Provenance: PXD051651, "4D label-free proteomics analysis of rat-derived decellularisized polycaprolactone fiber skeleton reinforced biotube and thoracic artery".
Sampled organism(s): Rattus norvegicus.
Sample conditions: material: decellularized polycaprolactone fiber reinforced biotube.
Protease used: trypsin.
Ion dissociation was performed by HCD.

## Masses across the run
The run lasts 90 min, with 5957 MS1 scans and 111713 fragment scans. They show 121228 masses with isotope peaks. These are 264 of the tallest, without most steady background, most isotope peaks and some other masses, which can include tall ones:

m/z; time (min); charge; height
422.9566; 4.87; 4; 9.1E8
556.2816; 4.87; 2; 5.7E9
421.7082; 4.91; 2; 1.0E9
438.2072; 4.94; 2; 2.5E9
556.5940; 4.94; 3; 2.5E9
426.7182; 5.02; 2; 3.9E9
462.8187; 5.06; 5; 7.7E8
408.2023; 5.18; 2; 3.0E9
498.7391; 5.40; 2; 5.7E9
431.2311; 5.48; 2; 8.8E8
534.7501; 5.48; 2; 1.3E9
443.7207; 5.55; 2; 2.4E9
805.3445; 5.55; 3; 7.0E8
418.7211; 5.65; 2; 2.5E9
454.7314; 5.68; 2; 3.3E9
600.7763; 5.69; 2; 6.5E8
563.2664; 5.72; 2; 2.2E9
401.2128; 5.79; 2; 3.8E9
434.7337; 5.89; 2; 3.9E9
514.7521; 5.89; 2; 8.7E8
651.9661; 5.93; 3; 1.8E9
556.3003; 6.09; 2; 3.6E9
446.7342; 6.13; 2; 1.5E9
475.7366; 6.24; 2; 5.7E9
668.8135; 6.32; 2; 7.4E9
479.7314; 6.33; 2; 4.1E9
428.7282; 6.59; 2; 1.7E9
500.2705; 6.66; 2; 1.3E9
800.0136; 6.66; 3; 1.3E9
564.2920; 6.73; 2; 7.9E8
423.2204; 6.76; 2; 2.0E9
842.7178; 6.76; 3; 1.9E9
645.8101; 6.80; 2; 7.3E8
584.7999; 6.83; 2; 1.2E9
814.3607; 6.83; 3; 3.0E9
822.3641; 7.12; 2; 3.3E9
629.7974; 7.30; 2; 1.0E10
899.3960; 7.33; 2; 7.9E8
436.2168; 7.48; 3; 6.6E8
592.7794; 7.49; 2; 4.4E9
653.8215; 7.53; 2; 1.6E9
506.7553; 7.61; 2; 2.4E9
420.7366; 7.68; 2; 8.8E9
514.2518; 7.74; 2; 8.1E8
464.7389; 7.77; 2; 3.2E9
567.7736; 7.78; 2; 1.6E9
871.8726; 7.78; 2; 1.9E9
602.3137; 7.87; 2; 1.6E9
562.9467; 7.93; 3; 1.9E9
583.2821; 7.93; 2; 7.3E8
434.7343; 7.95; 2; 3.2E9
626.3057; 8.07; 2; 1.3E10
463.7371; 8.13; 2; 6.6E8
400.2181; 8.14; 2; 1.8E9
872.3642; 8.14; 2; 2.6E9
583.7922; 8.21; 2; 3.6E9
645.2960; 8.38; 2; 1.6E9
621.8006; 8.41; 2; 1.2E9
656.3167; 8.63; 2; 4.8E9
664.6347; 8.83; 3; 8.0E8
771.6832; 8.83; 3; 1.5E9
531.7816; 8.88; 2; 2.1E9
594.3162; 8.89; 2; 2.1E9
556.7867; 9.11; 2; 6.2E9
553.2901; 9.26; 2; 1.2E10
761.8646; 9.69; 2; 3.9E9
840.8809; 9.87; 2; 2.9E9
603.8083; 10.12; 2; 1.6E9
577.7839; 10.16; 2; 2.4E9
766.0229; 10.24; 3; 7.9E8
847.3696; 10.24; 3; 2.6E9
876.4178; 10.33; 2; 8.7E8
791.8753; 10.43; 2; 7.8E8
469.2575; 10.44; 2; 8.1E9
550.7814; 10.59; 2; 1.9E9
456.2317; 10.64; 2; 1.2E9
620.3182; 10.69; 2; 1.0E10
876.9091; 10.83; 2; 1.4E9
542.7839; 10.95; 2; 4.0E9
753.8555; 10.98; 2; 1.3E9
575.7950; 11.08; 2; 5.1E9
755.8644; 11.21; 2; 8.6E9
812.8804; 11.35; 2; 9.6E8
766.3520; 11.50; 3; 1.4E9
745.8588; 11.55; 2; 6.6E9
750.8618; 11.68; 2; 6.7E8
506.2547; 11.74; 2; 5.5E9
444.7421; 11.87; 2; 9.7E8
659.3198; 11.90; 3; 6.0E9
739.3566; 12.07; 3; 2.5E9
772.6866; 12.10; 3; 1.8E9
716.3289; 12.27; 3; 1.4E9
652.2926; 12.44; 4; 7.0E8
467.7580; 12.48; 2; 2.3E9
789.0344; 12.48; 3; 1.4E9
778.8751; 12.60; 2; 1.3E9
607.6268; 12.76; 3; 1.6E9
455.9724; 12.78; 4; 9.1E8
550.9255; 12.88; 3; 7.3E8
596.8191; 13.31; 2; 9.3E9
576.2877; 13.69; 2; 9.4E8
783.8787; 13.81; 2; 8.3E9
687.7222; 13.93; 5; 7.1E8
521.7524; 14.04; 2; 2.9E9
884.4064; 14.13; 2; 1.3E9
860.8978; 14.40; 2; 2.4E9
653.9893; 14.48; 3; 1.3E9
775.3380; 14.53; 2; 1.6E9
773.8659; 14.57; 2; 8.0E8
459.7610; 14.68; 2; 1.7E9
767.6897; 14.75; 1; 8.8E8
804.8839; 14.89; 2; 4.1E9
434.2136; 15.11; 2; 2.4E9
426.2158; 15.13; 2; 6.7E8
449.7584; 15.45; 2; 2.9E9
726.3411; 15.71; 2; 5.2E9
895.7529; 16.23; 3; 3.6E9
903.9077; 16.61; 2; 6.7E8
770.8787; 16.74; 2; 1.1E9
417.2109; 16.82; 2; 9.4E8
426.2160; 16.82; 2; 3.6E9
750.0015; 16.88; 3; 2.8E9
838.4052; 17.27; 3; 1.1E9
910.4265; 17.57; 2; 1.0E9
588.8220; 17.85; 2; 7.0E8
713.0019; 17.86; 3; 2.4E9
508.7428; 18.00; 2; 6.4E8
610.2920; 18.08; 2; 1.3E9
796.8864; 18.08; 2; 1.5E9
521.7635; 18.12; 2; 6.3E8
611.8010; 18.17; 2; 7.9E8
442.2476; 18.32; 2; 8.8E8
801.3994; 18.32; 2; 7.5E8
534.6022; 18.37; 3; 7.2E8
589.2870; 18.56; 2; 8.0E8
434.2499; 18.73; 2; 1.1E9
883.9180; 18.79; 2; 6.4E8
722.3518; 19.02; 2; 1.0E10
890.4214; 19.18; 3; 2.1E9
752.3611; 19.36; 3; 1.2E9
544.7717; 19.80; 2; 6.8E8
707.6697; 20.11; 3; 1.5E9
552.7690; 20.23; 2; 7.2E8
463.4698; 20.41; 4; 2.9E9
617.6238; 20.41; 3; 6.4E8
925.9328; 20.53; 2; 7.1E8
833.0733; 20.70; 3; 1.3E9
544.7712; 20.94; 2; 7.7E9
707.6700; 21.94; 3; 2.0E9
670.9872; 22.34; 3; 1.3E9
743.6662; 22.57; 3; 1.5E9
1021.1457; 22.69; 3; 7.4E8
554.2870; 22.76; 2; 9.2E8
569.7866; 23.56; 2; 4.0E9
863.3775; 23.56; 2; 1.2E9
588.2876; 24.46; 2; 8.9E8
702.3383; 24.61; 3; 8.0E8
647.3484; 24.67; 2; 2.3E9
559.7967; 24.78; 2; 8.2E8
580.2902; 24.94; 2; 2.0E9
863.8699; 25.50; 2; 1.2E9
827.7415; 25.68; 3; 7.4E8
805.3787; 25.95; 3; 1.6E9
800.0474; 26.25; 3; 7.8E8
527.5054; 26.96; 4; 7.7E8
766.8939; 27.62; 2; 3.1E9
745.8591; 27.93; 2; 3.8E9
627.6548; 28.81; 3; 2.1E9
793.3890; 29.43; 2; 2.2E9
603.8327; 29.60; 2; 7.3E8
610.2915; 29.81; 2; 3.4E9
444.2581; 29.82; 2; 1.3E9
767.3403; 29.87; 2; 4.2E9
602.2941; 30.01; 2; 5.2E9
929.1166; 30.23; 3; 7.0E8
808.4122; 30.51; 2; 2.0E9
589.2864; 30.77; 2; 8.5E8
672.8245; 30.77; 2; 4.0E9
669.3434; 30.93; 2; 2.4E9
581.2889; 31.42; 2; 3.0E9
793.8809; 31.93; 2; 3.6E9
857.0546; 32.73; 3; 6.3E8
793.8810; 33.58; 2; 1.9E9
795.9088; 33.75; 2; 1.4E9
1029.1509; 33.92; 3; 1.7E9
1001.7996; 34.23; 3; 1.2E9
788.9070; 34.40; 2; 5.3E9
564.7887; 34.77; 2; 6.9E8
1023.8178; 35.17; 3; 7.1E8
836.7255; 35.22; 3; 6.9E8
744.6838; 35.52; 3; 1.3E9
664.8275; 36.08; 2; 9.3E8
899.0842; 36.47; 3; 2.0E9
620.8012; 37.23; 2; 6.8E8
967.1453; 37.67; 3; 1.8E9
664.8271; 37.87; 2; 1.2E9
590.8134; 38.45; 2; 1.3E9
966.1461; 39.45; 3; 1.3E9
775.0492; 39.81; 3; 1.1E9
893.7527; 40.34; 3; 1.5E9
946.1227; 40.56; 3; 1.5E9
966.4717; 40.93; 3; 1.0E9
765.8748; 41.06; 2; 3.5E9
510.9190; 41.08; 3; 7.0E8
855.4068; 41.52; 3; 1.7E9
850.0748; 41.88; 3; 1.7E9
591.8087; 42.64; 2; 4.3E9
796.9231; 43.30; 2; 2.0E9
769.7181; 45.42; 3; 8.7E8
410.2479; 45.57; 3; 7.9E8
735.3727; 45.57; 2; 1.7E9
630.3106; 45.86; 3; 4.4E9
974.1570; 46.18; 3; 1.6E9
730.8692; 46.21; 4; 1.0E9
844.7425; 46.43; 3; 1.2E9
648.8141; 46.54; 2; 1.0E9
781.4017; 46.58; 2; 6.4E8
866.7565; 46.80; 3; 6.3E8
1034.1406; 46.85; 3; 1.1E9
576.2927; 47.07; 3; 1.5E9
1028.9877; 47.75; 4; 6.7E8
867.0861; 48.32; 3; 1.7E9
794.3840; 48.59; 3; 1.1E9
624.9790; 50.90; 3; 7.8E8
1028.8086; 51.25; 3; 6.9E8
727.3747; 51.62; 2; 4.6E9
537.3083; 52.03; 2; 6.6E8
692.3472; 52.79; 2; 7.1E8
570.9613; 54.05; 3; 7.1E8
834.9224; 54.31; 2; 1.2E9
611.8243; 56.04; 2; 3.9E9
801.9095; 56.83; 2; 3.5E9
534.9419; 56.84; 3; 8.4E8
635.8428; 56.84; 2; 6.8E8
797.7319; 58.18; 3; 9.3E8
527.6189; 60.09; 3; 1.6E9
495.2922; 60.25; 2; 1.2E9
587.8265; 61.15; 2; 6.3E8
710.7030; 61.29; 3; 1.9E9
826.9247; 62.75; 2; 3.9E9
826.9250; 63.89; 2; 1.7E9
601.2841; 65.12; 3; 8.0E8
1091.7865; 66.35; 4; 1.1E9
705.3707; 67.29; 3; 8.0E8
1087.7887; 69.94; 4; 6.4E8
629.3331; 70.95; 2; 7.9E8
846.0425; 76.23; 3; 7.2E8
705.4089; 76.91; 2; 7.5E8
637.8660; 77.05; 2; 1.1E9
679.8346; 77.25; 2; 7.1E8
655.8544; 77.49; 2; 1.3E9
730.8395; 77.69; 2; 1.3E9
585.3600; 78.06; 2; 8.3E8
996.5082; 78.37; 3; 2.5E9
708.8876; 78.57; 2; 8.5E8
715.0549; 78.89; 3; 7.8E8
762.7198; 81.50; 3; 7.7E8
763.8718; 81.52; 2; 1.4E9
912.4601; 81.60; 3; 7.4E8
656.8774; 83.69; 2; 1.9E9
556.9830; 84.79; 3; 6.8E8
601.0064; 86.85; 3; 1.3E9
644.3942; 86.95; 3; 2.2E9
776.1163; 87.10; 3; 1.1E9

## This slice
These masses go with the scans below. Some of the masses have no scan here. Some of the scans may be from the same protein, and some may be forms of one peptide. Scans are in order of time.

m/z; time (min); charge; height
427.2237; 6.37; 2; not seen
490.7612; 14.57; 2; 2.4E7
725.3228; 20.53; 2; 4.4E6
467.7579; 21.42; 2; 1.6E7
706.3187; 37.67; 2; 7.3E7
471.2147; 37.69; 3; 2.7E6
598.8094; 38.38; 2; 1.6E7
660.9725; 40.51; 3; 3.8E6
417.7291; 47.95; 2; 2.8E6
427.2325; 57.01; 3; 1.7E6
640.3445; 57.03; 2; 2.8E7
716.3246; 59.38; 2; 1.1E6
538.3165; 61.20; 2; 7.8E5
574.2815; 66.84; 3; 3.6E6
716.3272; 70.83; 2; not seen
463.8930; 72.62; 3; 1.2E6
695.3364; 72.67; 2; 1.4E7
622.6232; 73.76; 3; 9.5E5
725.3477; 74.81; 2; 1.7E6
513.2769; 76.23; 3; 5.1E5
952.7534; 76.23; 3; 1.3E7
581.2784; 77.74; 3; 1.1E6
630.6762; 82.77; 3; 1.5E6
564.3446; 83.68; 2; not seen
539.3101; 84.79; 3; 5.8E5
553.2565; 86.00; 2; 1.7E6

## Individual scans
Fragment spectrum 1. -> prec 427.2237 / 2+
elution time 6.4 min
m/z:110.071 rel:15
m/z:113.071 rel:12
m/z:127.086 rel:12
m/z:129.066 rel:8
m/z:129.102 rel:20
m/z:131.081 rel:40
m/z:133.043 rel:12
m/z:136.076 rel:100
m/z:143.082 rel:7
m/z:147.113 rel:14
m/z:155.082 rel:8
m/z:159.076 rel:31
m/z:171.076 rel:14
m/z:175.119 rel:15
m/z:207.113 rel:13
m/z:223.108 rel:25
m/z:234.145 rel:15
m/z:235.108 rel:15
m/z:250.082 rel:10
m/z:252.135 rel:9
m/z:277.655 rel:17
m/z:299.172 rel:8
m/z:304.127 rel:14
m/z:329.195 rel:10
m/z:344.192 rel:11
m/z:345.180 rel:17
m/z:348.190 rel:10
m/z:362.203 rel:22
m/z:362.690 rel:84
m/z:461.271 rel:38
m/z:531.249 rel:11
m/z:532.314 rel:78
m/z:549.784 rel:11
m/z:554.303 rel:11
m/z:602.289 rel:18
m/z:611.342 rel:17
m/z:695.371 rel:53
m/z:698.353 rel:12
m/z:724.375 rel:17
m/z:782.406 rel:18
Assignment: ASYAVQSK [99%]
Labelled peaks: 129.102: y(1)-H2O+; 131.081: a(2)+; 136.076: immonium Y; 147.113: y(1)+; 159.076: b(2)+; 207.113: internal YA-CO; 234.145: y(2)+; 235.108: internal YA; 299.172: internal AVQ; 304.127: b(3)-H2O+; 344.192: y(3)-H2O+; 345.180: y(3)-NH3+; 348.190: y(6)++; 362.203: y(3)+; 461.271: y(4)+; 532.314: y(5)+; 602.289: b(6)-H2O+; 695.371: y(6)+; 782.406: y(7)+

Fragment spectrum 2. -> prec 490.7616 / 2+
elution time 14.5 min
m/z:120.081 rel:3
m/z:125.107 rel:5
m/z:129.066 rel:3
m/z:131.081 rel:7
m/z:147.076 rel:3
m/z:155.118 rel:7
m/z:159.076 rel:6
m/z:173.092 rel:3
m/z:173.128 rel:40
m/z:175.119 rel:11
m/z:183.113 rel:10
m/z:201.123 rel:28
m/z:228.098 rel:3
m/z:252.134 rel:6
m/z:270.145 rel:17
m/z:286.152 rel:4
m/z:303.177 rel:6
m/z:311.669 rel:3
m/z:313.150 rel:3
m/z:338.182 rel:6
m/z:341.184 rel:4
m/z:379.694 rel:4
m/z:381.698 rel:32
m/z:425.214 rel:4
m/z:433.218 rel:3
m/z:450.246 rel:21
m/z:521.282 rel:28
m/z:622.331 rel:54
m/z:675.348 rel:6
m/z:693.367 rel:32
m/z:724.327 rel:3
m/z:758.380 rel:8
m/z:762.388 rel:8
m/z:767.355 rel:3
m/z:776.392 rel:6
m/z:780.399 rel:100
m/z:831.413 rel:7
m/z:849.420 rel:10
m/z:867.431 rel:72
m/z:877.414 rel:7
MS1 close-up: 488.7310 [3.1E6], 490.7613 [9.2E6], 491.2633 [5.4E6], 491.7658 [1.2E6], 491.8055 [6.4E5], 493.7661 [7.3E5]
Assignment: LSSATAFQR [99%]
Labelled peaks: 120.081: immonium F; 131.081: internal SA-CO; 159.076: internal SA; 173.092: internal AT; 173.128: a(2)+; 175.119: y(1)+; 183.113: b(2)-H2O+; 201.123: b(2)+; 270.145: b(3)-H2O+; 286.152: y(2)-NH3+; 303.177: y(2)+; 311.669: y(5)++; 338.182: y(6)-H2O++; 341.184: b(4)-H2O+; 381.698: y(7)-H2O++; 425.214: y(8)-H2O++; 433.218: y(3)-NH3+; 450.246: y(3)+; 521.282: y(4)+; 622.331: y(5)+; 693.367: y(6)+; 762.388: y(7)-H2O+; 780.399: y(7)+; 849.420: y(8)-H2O+; 867.431: y(8)+

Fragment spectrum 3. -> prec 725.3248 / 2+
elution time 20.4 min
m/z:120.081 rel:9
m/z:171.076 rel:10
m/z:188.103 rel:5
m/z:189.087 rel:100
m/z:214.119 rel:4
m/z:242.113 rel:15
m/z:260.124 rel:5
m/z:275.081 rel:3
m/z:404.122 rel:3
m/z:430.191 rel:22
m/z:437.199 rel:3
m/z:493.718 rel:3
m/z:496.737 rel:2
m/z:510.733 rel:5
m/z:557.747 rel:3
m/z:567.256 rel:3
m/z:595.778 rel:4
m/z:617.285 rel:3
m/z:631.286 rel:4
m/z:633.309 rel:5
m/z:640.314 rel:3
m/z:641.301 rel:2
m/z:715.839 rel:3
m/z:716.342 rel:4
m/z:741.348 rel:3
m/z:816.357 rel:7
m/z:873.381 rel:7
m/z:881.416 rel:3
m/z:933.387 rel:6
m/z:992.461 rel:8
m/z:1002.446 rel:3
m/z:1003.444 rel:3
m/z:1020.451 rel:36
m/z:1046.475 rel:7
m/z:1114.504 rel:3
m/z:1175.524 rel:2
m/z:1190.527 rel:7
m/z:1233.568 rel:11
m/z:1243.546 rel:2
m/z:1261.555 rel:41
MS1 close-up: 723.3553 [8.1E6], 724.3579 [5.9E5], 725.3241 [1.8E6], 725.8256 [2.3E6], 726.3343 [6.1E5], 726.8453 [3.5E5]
Assignment: no peptide assigned

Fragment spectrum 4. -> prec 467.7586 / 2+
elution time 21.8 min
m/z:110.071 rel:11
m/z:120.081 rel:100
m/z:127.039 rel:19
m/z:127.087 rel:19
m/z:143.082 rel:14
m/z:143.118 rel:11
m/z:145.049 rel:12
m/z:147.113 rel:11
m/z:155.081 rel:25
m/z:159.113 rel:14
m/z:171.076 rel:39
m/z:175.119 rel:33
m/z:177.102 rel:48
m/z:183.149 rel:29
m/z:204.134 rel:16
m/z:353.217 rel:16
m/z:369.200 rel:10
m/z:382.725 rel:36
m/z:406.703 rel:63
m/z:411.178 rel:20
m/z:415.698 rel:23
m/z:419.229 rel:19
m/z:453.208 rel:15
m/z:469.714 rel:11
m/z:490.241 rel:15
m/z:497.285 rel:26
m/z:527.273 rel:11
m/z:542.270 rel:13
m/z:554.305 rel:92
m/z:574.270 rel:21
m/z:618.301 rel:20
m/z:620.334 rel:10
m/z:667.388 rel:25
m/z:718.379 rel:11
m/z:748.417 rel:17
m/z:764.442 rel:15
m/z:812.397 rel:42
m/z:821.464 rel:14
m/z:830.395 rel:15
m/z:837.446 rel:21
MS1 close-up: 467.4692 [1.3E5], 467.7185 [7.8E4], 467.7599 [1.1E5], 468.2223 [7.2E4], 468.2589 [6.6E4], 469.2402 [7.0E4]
Assignment: none found

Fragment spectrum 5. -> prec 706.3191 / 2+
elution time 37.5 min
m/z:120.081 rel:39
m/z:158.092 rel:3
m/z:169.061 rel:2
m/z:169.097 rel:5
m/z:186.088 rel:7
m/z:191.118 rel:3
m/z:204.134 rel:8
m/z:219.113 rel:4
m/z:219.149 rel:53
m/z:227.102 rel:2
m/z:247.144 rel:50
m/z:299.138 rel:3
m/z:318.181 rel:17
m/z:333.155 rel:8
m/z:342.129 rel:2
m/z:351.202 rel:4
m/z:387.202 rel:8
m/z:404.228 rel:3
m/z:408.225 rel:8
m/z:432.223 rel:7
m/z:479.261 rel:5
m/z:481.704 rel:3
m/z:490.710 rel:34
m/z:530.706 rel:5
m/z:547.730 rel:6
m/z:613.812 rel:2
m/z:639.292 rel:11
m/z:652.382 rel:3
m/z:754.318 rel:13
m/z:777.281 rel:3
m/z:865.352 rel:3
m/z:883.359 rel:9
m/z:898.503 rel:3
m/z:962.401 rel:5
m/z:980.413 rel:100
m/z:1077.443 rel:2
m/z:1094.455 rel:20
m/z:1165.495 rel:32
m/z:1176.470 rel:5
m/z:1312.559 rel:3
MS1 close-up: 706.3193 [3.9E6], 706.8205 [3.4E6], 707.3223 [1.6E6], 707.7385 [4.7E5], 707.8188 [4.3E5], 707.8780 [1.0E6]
Assignment: VFANPEDC(+57.02)AGFGK [99%]
Labelled peaks: 120.081: immonium F; 158.092: internal AN-CO; 186.088: internal AN; 191.118: internal FA-CO; 204.134: y(2)+; 219.113: internal FA; 219.149: a(2)+; 227.102: internal PE; 247.144: b(2)+; 318.181: b(3)+; 333.155: internal FAN; 342.129: internal PED; 351.202: y(3)+; 404.228: a(4)+; 408.225: y(4)+; 432.223: b(4)+; 479.261: y(5)+; 481.704: y(9)-H2O++; 490.710: y(9)++; 547.730: y(10)++; 639.292: y(6)+; 754.318: y(7)+; 865.352: y(8)-H2O+; 883.359: y(8)+; 962.401: y(9)-H2O+; 980.413: y(9)+; 1094.455: y(10)+; 1165.495: y(11)+; 1312.559: y(12)+

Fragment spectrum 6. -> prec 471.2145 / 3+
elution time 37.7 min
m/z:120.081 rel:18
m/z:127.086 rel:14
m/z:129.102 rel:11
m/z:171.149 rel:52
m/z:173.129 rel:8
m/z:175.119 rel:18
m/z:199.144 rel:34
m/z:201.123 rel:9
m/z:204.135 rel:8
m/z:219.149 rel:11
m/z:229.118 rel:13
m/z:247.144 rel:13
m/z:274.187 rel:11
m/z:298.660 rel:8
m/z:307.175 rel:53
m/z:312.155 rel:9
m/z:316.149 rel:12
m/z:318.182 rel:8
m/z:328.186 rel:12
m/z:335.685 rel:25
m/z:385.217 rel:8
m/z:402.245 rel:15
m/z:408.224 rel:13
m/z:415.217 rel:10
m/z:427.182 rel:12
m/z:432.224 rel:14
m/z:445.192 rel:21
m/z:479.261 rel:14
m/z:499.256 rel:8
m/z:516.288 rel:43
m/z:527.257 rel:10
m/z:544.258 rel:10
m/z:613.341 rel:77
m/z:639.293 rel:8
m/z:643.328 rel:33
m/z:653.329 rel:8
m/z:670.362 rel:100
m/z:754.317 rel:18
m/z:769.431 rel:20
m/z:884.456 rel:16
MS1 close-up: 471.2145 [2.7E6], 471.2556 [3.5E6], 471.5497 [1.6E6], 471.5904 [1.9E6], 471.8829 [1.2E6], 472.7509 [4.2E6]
Same neutral mass as scan 5, in a different charge state and at about the same time. The peaks in common include that scan's b(2)+, b(3)+, b(4)+, y(2)+, y(4)+, y(5)+, y(6)+ and y(7)+.
Assignment: VFANPEDC(+57.02)AGFGK [99%]
Labelled peaks: 120.081: immonium F; 129.102: y(1)-H2O+; 204.135: y(2)+; 219.149: a(2)+; 247.144: b(2)+; 318.182: b(3)+; 408.224: y(4)+; 432.224: b(4)+; 479.261: y(5)+; 639.293: y(6)+; 754.317: y(7)+
Another precursor seems to contribute: VVESLDVGPNQVR, charge 3, m/z 471.26; its peaks: 175.119: y(1)+; 199.144: b(2)+; 274.187: y(2)+; 328.186: b(3)+; 402.245: y(3)+; 415.217: b(4)+; 516.288: y(4)+; 613.341: y(5)+; 643.328: b(6)+; 670.362: y(6)+; 769.431: y(7)+; 884.456: y(8)+

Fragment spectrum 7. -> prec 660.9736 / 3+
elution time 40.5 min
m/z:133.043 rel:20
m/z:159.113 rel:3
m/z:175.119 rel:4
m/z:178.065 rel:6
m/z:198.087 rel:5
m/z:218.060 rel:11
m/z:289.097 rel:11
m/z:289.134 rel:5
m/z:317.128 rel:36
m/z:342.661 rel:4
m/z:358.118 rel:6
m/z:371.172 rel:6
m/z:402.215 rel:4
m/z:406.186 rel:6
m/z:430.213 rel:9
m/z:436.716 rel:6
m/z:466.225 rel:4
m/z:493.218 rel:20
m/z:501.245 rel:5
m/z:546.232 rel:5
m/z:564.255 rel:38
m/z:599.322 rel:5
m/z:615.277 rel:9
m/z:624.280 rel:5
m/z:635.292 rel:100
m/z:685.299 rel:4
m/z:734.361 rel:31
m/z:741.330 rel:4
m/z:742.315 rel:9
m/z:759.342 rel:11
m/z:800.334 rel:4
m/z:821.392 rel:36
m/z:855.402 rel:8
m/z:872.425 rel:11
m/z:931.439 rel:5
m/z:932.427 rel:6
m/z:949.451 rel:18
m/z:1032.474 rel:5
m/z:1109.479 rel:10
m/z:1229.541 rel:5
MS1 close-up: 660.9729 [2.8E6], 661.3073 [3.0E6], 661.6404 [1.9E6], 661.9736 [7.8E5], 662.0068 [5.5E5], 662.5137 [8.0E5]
Assignment: C(+57.02)GVIANSGLC(+57.02)QSVAASC(+57.02)AR [99%]
Labelled peaks: 133.043: a(1)+; 175.119: y(1)+; 218.060: b(2)+; 289.097: internal C(+57.02)Q; 289.134: a(3)+; 317.128: b(3)+; 402.215: a(4)+; 406.186: y(3)+; 430.213: b(4)+; 466.225: y(9)-H2O++; 493.218: y(4)+; 501.245: b(5)+; 546.232: y(10)-H2O++; 564.255: y(5)+; 635.292: y(6)+; 685.299: b(7)-NH3+; 734.361: y(7)+; 741.330: b(8)-H2O+; 742.315: b(8)-NH3+; 759.342: b(8)+; 821.392: y(8)+; 855.402: b(9)-NH3+; 872.425: b(9)+; 931.439: y(9)-H2O+; 932.427: y(9)-NH3+; 949.451: y(9)+; 1109.479: y(10)+; 1229.541: b(12)-H2O+

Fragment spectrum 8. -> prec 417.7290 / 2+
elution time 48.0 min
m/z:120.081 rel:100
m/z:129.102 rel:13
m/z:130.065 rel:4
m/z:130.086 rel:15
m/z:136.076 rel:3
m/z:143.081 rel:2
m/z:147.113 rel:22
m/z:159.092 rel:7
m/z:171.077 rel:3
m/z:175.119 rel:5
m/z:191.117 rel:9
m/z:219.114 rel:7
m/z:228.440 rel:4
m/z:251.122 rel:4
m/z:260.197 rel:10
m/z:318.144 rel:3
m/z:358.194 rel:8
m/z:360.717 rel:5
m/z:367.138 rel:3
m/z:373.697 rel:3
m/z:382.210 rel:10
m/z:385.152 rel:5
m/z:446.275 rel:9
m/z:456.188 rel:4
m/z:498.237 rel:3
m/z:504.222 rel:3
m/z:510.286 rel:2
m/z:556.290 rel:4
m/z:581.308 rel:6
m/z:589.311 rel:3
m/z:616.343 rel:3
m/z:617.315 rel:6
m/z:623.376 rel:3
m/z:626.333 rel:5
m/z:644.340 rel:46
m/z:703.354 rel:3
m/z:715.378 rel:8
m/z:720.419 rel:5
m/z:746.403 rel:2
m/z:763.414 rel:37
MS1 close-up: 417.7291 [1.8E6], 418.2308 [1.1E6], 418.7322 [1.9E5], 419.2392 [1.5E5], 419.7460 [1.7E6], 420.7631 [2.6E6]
Assignment: AFST(-18.01)WLK [50%] or AFS(-18.01)TWLK [35%]
Same sequence; the site is what is uncertain.
Labelled peaks, assuming the first: 120.081: immonium F; 129.102: y(1)-H2O+; 130.086: y(1)-NH3+; 143.081: internal ST(-18.01)-CO; 147.113: y(1)+; 159.092: immonium W; 171.077: internal ST(-18.01); 191.117: a(2)+; 219.114: b(2)+; 260.197: y(2)+; 318.144: internal FST(-18.01); 373.697: y(6)-NH3++; 382.210: y(6)++; 446.275: y(3)+; 504.222: internal FST(-18.01)W; 616.343: y(5)+; 763.414: y(6)+

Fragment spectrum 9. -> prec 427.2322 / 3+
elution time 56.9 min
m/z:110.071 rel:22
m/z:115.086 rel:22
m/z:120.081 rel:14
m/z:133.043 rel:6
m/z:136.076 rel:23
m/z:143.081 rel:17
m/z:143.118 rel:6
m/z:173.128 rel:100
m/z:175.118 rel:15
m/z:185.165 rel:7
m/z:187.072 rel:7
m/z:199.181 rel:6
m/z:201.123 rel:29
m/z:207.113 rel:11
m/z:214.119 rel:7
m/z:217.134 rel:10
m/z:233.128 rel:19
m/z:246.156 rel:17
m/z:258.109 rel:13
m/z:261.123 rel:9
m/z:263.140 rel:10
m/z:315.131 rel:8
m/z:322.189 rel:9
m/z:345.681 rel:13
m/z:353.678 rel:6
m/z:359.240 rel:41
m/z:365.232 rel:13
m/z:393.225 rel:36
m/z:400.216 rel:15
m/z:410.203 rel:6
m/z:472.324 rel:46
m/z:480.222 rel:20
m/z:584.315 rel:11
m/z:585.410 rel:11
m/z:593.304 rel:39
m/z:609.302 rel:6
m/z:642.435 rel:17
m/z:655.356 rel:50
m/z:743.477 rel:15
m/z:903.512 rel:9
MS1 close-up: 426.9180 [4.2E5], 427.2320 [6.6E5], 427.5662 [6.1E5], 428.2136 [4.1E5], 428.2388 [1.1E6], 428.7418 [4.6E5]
Assignment: AAAYC(+57.02)TGLLLAR [99%]
Labelled peaks: 115.086: a(2)+; 133.043: immonium C(cam); 136.076: immonium Y; 143.081: b(2)+; 175.118: y(1)+; 214.119: b(3)+; 246.156: y(2)+; 359.240: y(3)+; 472.324: y(4)+; 585.410: y(5)+; 642.435: y(6)+; 743.477: y(7)+; 903.512: y(8)+

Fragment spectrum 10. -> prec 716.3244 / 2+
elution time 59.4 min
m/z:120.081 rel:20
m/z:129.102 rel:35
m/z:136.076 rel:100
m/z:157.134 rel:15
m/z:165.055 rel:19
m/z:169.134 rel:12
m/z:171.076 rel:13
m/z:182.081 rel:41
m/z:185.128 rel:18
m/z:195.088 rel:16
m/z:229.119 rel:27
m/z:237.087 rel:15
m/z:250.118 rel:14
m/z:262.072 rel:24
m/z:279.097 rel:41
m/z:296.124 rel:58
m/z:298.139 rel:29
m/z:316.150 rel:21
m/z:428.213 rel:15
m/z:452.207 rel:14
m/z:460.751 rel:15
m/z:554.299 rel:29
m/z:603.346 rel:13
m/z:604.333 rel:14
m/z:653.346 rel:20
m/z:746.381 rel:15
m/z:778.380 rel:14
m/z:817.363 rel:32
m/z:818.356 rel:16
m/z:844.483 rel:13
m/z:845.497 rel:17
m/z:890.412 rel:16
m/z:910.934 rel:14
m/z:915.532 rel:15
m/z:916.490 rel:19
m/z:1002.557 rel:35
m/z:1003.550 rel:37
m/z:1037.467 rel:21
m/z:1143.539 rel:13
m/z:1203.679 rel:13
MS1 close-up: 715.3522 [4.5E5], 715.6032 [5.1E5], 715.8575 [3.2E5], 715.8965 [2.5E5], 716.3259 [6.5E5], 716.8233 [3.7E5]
Assignment: IAQDLEM(+15.99)YGVNY [99%]
Labelled peaks: 136.076: immonium Y; 157.134: a(2)+; 182.081: y(1)+; 185.128: b(2)+; 279.097: y(2)-NH3+; 296.124: y(2)+; 428.213: b(4)+; 1037.467: b(9)+

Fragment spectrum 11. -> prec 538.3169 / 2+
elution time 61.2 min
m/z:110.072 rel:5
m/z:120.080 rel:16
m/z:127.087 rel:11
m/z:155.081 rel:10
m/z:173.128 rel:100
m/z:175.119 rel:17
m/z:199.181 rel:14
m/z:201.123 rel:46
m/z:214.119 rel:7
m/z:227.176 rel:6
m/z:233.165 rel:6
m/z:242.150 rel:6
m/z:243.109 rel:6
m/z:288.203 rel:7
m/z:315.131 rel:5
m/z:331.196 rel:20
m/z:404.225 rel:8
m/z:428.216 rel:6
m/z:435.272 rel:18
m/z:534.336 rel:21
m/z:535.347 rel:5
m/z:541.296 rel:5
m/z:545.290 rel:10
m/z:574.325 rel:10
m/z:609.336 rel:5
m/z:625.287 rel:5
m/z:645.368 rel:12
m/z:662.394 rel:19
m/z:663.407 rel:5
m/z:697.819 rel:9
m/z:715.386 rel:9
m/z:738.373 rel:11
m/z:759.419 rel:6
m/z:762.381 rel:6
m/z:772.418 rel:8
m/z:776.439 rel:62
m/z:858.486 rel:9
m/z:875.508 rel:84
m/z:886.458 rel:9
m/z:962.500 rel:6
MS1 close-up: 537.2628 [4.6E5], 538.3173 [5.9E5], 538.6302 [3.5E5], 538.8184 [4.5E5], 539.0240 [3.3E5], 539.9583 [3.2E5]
Assignment: SIVNQVFLR [99%]
Labelled peaks: 120.080: immonium F; 173.128: a(2)+; 175.119: y(1)+; 201.123: b(2)+; 214.119: internal VN; 243.109: internal NQ; 288.203: y(2)+; 435.272: y(3)+; 534.336: y(4)+; 645.368: y(5)-NH3+; 662.394: y(5)+; 759.419: y(6)-NH3+; 776.439: y(6)+; 858.486: y(7)-NH3+; 875.508: y(7)+

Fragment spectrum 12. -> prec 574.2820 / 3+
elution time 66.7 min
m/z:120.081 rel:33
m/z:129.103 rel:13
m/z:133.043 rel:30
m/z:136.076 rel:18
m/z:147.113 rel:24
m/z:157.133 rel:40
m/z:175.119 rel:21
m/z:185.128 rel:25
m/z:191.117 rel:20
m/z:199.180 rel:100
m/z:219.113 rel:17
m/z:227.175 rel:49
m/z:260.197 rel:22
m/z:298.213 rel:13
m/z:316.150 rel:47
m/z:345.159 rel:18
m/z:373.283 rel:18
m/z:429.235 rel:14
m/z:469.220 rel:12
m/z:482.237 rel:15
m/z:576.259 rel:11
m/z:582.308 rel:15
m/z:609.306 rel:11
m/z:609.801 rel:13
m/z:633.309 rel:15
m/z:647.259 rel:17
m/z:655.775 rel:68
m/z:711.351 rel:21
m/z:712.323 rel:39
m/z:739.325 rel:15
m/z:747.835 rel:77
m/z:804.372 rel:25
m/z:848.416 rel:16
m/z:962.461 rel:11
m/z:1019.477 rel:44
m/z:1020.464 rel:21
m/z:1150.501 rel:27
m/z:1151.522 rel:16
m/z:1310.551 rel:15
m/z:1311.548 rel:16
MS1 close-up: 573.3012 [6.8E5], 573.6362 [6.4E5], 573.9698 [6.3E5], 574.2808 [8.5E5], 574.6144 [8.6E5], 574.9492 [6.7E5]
Assignment: ILALC(+57.02)MGNHELYMR [99%]
Labelled peaks: 133.043: immonium C(cam); 136.076: immonium Y; 157.133: internal LA-CO; 175.119: y(1)+; 185.128: internal LA; 199.180: a(2)+; 227.175: b(2)+; 298.213: b(3)+; 345.159: internal ALC(+57.02); 469.220: y(3)+; 582.308: y(4)+; 647.259: y(10)-NH3++; 655.775: y(10)++; 711.351: y(5)+; 712.323: y(11)++; 739.325: y(12)-NH3++; 747.835: y(12)++; 804.372: y(13)++; 848.416: y(6)+; 962.461: y(7)+; 1019.477: y(8)+; 1150.501: y(9)+; 1310.551: y(10)+; 1311.548: y(10)+ 13C

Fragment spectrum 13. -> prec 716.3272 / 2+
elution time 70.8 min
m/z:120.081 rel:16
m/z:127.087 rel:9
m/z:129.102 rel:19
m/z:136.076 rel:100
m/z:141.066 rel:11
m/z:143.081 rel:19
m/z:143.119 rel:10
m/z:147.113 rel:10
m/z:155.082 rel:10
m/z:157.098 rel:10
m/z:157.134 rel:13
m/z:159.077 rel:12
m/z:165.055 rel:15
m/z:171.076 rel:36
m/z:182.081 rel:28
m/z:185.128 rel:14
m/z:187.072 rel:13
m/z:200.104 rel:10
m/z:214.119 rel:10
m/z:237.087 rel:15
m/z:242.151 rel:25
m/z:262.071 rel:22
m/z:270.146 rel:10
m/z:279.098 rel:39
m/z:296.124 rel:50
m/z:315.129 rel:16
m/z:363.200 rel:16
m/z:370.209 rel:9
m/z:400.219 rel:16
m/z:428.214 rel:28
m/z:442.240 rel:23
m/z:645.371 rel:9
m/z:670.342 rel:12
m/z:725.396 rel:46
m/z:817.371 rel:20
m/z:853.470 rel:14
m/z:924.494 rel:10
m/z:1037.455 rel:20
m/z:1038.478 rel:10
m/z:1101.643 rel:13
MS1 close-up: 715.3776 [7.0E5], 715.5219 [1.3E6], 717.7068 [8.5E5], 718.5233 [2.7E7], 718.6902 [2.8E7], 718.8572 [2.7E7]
The same precursor as scan 10, but 11 min later. The peaks in common include that scan's b(2)+, b(4)+, b(9)+, y(1)+ and y(2)+.
Assignment: IAQDLEM(+15.99)YGVNY [99%]
Labelled peaks: 129.102: internal GV-CO; 136.076: immonium Y; 157.098: internal GV; 157.134: a(2)+; 182.081: y(1)+; 185.128: b(2)+; 200.104: internal AQ; 214.119: internal VN; 279.098: y(2)-NH3+; 296.124: y(2)+; 315.129: internal AQD; 400.219: a(4)+; 428.214: b(4)+; 670.342: b(6)+; 817.371: b(7)+; 1037.455: b(9)+

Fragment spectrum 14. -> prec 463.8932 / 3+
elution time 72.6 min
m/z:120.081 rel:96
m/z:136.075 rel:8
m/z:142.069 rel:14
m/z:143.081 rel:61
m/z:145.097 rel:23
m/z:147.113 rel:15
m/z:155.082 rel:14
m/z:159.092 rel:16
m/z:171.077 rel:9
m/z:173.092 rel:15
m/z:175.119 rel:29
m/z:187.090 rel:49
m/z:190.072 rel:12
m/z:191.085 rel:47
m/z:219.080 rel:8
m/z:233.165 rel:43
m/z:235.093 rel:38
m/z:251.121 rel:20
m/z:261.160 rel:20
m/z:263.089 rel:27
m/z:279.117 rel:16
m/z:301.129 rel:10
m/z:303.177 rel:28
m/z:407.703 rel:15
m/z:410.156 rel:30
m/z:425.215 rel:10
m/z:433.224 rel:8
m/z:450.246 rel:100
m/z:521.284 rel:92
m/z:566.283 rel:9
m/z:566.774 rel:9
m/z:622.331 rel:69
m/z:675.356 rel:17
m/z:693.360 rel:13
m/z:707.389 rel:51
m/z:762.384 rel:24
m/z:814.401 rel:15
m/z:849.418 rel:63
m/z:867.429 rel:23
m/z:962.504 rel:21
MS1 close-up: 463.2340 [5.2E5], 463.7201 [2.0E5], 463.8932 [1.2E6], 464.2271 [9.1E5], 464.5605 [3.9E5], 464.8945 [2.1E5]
Relative to scan 2, the neutral mass is about 409.15 Da heavier. Shared peaks include scan 2's y(1)+, y(2)+, y(3)+, y(4)+, y(5)+ and y(8)+.
Assignment: MMFLSSATAFQR [99%]
Labelled peaks: 120.081: immonium F; 145.097: internal AT-CO; 155.082: internal AT-H2O; 173.092: internal AT; 175.119: y(1)+; 233.165: internal FL-CO; 235.093: a(2)+; 251.121: internal MF-CO; 261.160: internal FL; 263.089: b(2)+; 279.117: internal MF; 303.177: y(2)+; 410.156: b(3)+; 425.215: y(8)-H2O++; 433.224: y(3)-NH3+; 450.246: y(3)+; 521.284: y(4)+; 622.331: y(5)+; 675.356: y(6)-H2O+; 762.384: y(7)-H2O+; 849.418: y(8)-H2O+; 867.429: y(8)+; 962.504: y(9)-H2O+

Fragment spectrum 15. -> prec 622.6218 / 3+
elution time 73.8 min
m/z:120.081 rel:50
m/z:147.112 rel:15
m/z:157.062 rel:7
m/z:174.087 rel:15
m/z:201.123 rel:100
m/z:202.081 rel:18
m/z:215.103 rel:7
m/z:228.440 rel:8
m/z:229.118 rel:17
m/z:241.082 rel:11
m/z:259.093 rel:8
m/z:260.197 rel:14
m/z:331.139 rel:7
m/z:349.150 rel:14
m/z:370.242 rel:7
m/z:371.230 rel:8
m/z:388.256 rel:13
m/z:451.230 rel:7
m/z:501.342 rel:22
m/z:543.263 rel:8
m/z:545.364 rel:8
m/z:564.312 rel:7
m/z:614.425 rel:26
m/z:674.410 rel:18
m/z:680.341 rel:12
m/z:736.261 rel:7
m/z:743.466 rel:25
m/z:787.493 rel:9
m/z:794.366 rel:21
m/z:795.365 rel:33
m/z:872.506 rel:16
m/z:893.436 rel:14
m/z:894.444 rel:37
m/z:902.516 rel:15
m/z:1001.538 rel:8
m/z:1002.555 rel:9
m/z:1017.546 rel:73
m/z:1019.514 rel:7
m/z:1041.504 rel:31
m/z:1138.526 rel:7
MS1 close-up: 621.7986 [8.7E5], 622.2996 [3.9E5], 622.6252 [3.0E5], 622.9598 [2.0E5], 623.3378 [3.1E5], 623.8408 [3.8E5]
Assignment: VDMTC(+57.02)EEEEELLQLK [99%]
Labelled peaks: 147.112: y(1)+; 215.103: b(2)+; 260.197: y(2)+; 370.242: y(3)-H2O+; 371.230: y(3)-NH3+; 388.256: y(3)+; 501.342: y(4)+; 614.425: y(5)+; 736.261: b(6)+; 743.466: y(6)+; 872.506: y(7)+; 1001.538: y(8)+
Another precursor seems to contribute: DIDDLELTLAK, charge 2, m/z 623.33; its peaks: 229.118: b(2)+; 545.364: y(5)+; 674.410: y(6)+; 787.493: y(7)+; 902.516: y(8)+; 1017.546: y(9)+

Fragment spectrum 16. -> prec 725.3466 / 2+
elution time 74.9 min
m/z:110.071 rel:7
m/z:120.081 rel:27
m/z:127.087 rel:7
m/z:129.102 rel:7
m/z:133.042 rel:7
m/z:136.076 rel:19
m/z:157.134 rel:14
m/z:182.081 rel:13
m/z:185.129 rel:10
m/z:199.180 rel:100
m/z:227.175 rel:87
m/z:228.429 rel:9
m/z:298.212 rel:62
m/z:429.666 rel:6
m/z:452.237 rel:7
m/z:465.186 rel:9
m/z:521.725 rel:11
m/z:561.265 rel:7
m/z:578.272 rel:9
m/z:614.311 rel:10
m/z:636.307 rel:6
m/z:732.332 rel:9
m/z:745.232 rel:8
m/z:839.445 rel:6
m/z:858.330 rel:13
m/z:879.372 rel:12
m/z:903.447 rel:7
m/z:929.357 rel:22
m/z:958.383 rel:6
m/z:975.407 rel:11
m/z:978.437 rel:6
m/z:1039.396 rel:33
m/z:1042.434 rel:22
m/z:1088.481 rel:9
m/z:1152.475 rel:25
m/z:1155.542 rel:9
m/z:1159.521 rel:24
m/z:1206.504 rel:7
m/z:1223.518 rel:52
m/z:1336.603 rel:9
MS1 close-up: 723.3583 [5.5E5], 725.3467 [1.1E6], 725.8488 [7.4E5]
Against scan 12, the neutral mass is about 271.15 Da lighter. Recurring here: that scan's b(2)+ and b(3)+. Shifted by that mass: scan 12's y(9)+ to 879.372 (y(7)+ here), y(10)+ to 1039.396 (y(8)+ here).
Assignment: ILALC(+57.02)M(+15.99)GNHELY [99%]
Labelled peaks: 110.071: immonium H; 133.042: immonium C(cam); 136.076: immonium Y; 157.134: internal LA-CO; 182.081: y(1)+; 185.129: internal LA; 199.180: a(2)+; 227.175: b(2)+; 298.212: b(3)+; 561.265: y(4)+; 578.272: b(10)++; 732.332: y(6)+; 879.372: y(7)+; 1039.396: y(8)+; 1088.481: y(9)-CH4SO+; 1152.475: y(9)+; 1155.542: b(10)+; 1159.521: y(10)-CH4SO+; 1206.504: y(10)-NH3+; 1223.518: y(10)+; 1336.603: y(11)+

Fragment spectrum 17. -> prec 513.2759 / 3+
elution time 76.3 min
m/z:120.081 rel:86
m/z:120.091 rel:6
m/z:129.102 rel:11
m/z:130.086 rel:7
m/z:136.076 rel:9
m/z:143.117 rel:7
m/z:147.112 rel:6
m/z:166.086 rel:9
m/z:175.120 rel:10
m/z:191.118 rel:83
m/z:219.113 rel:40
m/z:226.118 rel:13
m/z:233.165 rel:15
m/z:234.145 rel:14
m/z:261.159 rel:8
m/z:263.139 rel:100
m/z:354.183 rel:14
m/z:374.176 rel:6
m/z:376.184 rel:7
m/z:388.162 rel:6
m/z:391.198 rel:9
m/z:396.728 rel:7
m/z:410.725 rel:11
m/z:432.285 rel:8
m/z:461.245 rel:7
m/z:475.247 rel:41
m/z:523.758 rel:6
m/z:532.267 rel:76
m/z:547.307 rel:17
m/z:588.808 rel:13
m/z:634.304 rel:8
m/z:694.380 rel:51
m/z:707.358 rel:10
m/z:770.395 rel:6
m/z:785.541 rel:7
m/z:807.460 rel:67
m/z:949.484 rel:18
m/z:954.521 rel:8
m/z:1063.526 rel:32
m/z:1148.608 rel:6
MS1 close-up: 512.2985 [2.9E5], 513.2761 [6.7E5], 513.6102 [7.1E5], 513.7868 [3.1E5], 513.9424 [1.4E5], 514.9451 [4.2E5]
Assignment: RAHLNDLENIVPF [99%]
Labelled peaks: 120.081: immonium F; 166.086: y(1)+; 263.139: y(2)+; 354.183: b(6)++; 410.725: b(7)++; 461.245: y(12)+++; 475.247: b(8)++; 523.758: b(9)-NH3++; 532.267: b(9)++; 588.808: b(10)++; 707.358: b(6)+; 949.484: b(8)+; 1063.526: b(9)+

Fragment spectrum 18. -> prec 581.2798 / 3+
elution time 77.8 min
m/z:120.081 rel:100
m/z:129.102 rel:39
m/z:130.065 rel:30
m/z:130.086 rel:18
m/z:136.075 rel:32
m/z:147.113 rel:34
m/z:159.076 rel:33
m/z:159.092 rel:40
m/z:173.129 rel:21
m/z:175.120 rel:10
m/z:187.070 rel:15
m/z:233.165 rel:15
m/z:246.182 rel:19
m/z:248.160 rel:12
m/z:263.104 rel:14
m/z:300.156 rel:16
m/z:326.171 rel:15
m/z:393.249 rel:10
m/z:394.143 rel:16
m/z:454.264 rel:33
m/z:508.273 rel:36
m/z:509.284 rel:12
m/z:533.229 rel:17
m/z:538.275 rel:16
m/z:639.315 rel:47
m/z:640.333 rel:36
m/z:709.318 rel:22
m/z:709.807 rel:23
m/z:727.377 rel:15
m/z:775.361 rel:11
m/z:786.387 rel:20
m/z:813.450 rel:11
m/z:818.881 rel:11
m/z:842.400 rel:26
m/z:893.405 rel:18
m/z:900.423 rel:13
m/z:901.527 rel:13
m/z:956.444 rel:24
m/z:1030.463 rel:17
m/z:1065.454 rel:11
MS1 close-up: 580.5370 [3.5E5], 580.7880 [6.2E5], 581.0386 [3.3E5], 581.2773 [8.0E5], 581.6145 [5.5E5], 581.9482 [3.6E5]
Assignment: KPEVWSDNFMDFVK [99%]
Labelled peaks: 120.081: immonium F; 129.102: y(1)-H2O+; 130.086: y(1)-NH3+; 147.113: y(1)+; 159.092: immonium W; 246.182: y(2)+; 326.171: internal PEV; 393.249: y(3)+; 394.143: internal FMD; 454.264: b(4)+; 508.273: y(4)+; 639.315: y(5)+; 727.377: b(6)+; 786.387: y(6)+; 842.400: b(7)+; 900.423: y(7)+; 956.444: b(8)+

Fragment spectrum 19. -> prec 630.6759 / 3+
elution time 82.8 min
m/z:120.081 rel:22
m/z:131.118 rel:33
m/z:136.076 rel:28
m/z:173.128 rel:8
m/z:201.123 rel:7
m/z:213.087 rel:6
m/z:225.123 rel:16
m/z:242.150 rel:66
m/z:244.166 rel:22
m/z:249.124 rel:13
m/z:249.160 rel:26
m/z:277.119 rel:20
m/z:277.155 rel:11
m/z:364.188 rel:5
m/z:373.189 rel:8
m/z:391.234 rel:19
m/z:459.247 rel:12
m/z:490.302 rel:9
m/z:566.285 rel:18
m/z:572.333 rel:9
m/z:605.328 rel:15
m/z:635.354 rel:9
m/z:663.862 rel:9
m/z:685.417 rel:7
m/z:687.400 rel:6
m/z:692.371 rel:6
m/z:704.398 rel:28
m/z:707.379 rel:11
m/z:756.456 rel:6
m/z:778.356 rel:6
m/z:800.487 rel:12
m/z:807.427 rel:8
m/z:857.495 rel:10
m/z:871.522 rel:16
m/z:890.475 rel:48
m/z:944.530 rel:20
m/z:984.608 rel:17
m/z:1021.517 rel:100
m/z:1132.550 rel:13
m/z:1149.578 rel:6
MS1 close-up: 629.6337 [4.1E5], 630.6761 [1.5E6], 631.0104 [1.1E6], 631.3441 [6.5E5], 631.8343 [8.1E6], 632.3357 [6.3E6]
Assignment: LYSLSGPDLSTALIHFR [99%]
Labelled peaks: 120.081: immonium F; 136.076: immonium Y; 249.160: a(2)+; 277.155: b(2)+; 364.188: b(3)+; 459.247: y(3)+; 572.333: y(4)+; 635.354: y(11)++; 663.862: y(12)++; 685.417: y(5)+; 707.379: y(13)++; 756.456: y(6)+; 807.427: y(15)++; 857.495: y(7)+; 944.530: y(8)+

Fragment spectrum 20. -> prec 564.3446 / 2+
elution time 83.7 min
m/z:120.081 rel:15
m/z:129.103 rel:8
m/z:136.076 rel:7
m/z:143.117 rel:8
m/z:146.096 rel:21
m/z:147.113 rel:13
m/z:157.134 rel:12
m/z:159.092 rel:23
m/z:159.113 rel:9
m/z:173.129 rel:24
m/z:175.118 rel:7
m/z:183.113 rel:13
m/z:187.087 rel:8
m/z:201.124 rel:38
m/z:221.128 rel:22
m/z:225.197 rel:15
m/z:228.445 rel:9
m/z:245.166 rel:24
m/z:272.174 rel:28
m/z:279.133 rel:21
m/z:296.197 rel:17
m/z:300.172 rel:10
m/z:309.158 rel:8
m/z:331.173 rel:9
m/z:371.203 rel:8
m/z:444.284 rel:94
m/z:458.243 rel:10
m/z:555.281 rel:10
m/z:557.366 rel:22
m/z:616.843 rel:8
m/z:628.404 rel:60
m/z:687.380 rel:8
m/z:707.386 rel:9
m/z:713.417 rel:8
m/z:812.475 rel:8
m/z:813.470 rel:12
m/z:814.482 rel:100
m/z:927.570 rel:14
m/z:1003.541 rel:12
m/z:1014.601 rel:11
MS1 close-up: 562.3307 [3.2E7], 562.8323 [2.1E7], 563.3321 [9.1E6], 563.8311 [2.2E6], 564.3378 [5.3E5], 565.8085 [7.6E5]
Assignment: LSIWAIPSLK [99%]
Labelled peaks: 129.103: y(1)-H2O+; 147.113: y(1)+; 159.092: immonium W; 173.129: a(2)+; 183.113: b(2)-H2O+; 201.124: b(2)+; 272.174: internal IW-CO; 296.197: b(3)-H2O+; 300.172: internal IW; 444.284: y(4)+; 458.243: internal SIWA; 557.366: y(5)+; 628.404: y(6)+; 814.482: y(7)+; 927.570: y(8)+; 1014.601: y(9)+

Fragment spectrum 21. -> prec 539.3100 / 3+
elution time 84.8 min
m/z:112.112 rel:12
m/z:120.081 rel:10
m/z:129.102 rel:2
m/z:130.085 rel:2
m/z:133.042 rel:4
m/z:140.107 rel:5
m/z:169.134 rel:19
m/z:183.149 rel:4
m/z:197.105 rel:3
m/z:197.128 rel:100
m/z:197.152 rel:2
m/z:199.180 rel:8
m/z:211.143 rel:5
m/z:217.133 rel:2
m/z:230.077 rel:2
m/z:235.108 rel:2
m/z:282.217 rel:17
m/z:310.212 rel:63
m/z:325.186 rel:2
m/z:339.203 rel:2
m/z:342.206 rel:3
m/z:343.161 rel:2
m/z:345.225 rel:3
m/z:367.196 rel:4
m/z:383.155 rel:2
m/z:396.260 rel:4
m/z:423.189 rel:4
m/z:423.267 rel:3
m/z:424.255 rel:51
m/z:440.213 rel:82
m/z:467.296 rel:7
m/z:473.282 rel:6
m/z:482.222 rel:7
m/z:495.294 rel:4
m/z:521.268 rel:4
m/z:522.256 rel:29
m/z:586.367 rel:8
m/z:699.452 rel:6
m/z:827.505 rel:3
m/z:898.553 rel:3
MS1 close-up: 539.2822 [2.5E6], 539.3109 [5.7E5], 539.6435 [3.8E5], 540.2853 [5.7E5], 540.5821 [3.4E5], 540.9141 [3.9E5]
Assignment: LLDFTQAQLLQGLR [90%]
Labelled peaks: 120.081: immonium F; 199.180: a(2)+; 342.206: b(3)+; 345.225: y(3)+; 473.282: y(4)+; 586.367: y(5)+; 699.452: y(6)+; 827.505: y(7)+; 898.553: y(8)+

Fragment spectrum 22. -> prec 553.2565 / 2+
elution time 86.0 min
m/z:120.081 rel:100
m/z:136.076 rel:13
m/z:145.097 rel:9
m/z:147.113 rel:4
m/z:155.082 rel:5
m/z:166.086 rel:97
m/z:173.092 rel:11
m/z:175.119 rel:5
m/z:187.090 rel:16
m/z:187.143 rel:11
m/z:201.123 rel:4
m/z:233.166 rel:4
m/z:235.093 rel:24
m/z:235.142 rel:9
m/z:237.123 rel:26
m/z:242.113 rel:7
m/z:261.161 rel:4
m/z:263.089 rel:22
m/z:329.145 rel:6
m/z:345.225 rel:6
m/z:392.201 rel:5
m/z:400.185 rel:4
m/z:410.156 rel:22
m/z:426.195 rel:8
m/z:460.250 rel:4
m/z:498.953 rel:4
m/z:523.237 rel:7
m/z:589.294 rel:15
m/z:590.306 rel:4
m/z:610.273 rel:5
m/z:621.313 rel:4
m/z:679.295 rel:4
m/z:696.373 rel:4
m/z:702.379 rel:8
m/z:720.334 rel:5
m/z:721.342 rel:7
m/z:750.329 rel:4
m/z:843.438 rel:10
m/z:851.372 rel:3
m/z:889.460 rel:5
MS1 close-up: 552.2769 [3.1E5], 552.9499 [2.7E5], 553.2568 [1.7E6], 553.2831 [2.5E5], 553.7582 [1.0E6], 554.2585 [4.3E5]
Relative to scan 14, this peptide measures about 284.16 Da lighter. The peaks in common include scan 14's b(2)+ and b(3)+. Shifted by that mass: scan 14's y(3)+ to 166.086 (y(1)+ here), y(4)+ to 237.123 (y(2)+ here).
Assignment: MMFLSSATAF [99%]
Labelled peaks: 120.081: immonium F; 145.097: internal AT-CO; 155.082: internal AT-H2O; 166.086: y(1)+; 173.092: internal AT; 201.123: internal LS; 233.166: internal FL-CO; 235.093: a(2)+; 237.123: y(2)+; 261.161: internal FL; 263.089: b(2)+; 392.201: internal MFL; 410.156: b(3)+; 523.237: b(4)+; 610.273: b(5)+; 679.295: b(6)-H2O+; 750.329: b(7)-H2O+; 851.372: b(8)-H2O+

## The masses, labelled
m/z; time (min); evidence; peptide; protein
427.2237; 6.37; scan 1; ASYAVQSK; Msn
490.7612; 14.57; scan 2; LSSATAFQR; Mgst1
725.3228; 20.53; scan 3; no label; -
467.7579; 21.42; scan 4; no label; -
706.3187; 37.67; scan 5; VFANPEDC(+57.02)AGFGK; Mgst1
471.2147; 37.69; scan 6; VFANPEDC(+57.02)AGFGK; Mgst1
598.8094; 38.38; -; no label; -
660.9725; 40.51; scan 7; C(+57.02)GVIANSGLC(+57.02)QSVAASC(+57.02)AR; Mfap2
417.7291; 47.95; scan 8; AFST(-18.01)WLK (site uncertain); Msn
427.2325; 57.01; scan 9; AAAYC(+57.02)TGLLLAR; Rpl5
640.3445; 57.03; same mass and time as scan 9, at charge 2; AAAYC(+57.02)TGLLLAR; Rpl5
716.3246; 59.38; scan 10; IAQDLEM(+15.99)YGVNY; Msn (or a close relative)
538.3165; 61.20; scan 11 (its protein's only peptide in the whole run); SIVNQVFLR; Rnft1 (rests on one peptide)
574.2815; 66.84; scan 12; ILALC(+57.02)MGNHELYMR; Msn
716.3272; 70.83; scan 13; IAQDLEM(+15.99)YGVNY; Msn (or a close relative)
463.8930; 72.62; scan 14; MMFLSSATAFQR; Mgst1
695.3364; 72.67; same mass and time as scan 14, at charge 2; MMFLSSATAFQR; Mgst1
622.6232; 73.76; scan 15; VDMTC(+57.02)EEEEELLQLK; Fkbp8
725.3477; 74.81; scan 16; ILALC(+57.02)M(+15.99)GNHELY; Msn
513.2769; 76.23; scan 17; RAHLNDLENIVPF; Mgst1
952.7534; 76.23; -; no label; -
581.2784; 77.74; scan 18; KPEVWSDNFMDFVK; Stk4
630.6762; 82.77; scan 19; LYSLSGPDLSTALIHFR; Mgst1
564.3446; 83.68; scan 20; LSIWAIPSLK; Nbas
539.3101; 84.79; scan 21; LLDFTQAQLLQGLR; Nbas
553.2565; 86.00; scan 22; MMFLSSATAF; Mgst1

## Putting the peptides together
- Scans 1, 8, 10, 12, 13 and 16: 5 peptides of Moesin (Msn, O35763). These scans cover residues 54-60, 126-133, 194-205 and 280-293 of its 577 residues. 1 of the peptides could also come from a close relative.
- Scans 2, 5, 6, 14, 17, 19 and 22: 6 peptides of Microsomal glutathione S-transferase 1 (Mgst1, P08011). These scans cover residues 27-38, 43-55, 74-86 and 92-108 of its 155 residues.
- Scans 20 and 21: 2 peptides of NBAS subunit of NRZ tethering complex (Nbas, F1M0U5). These scans cover residues 376-385 and 1661-1674 of its 2393 residues.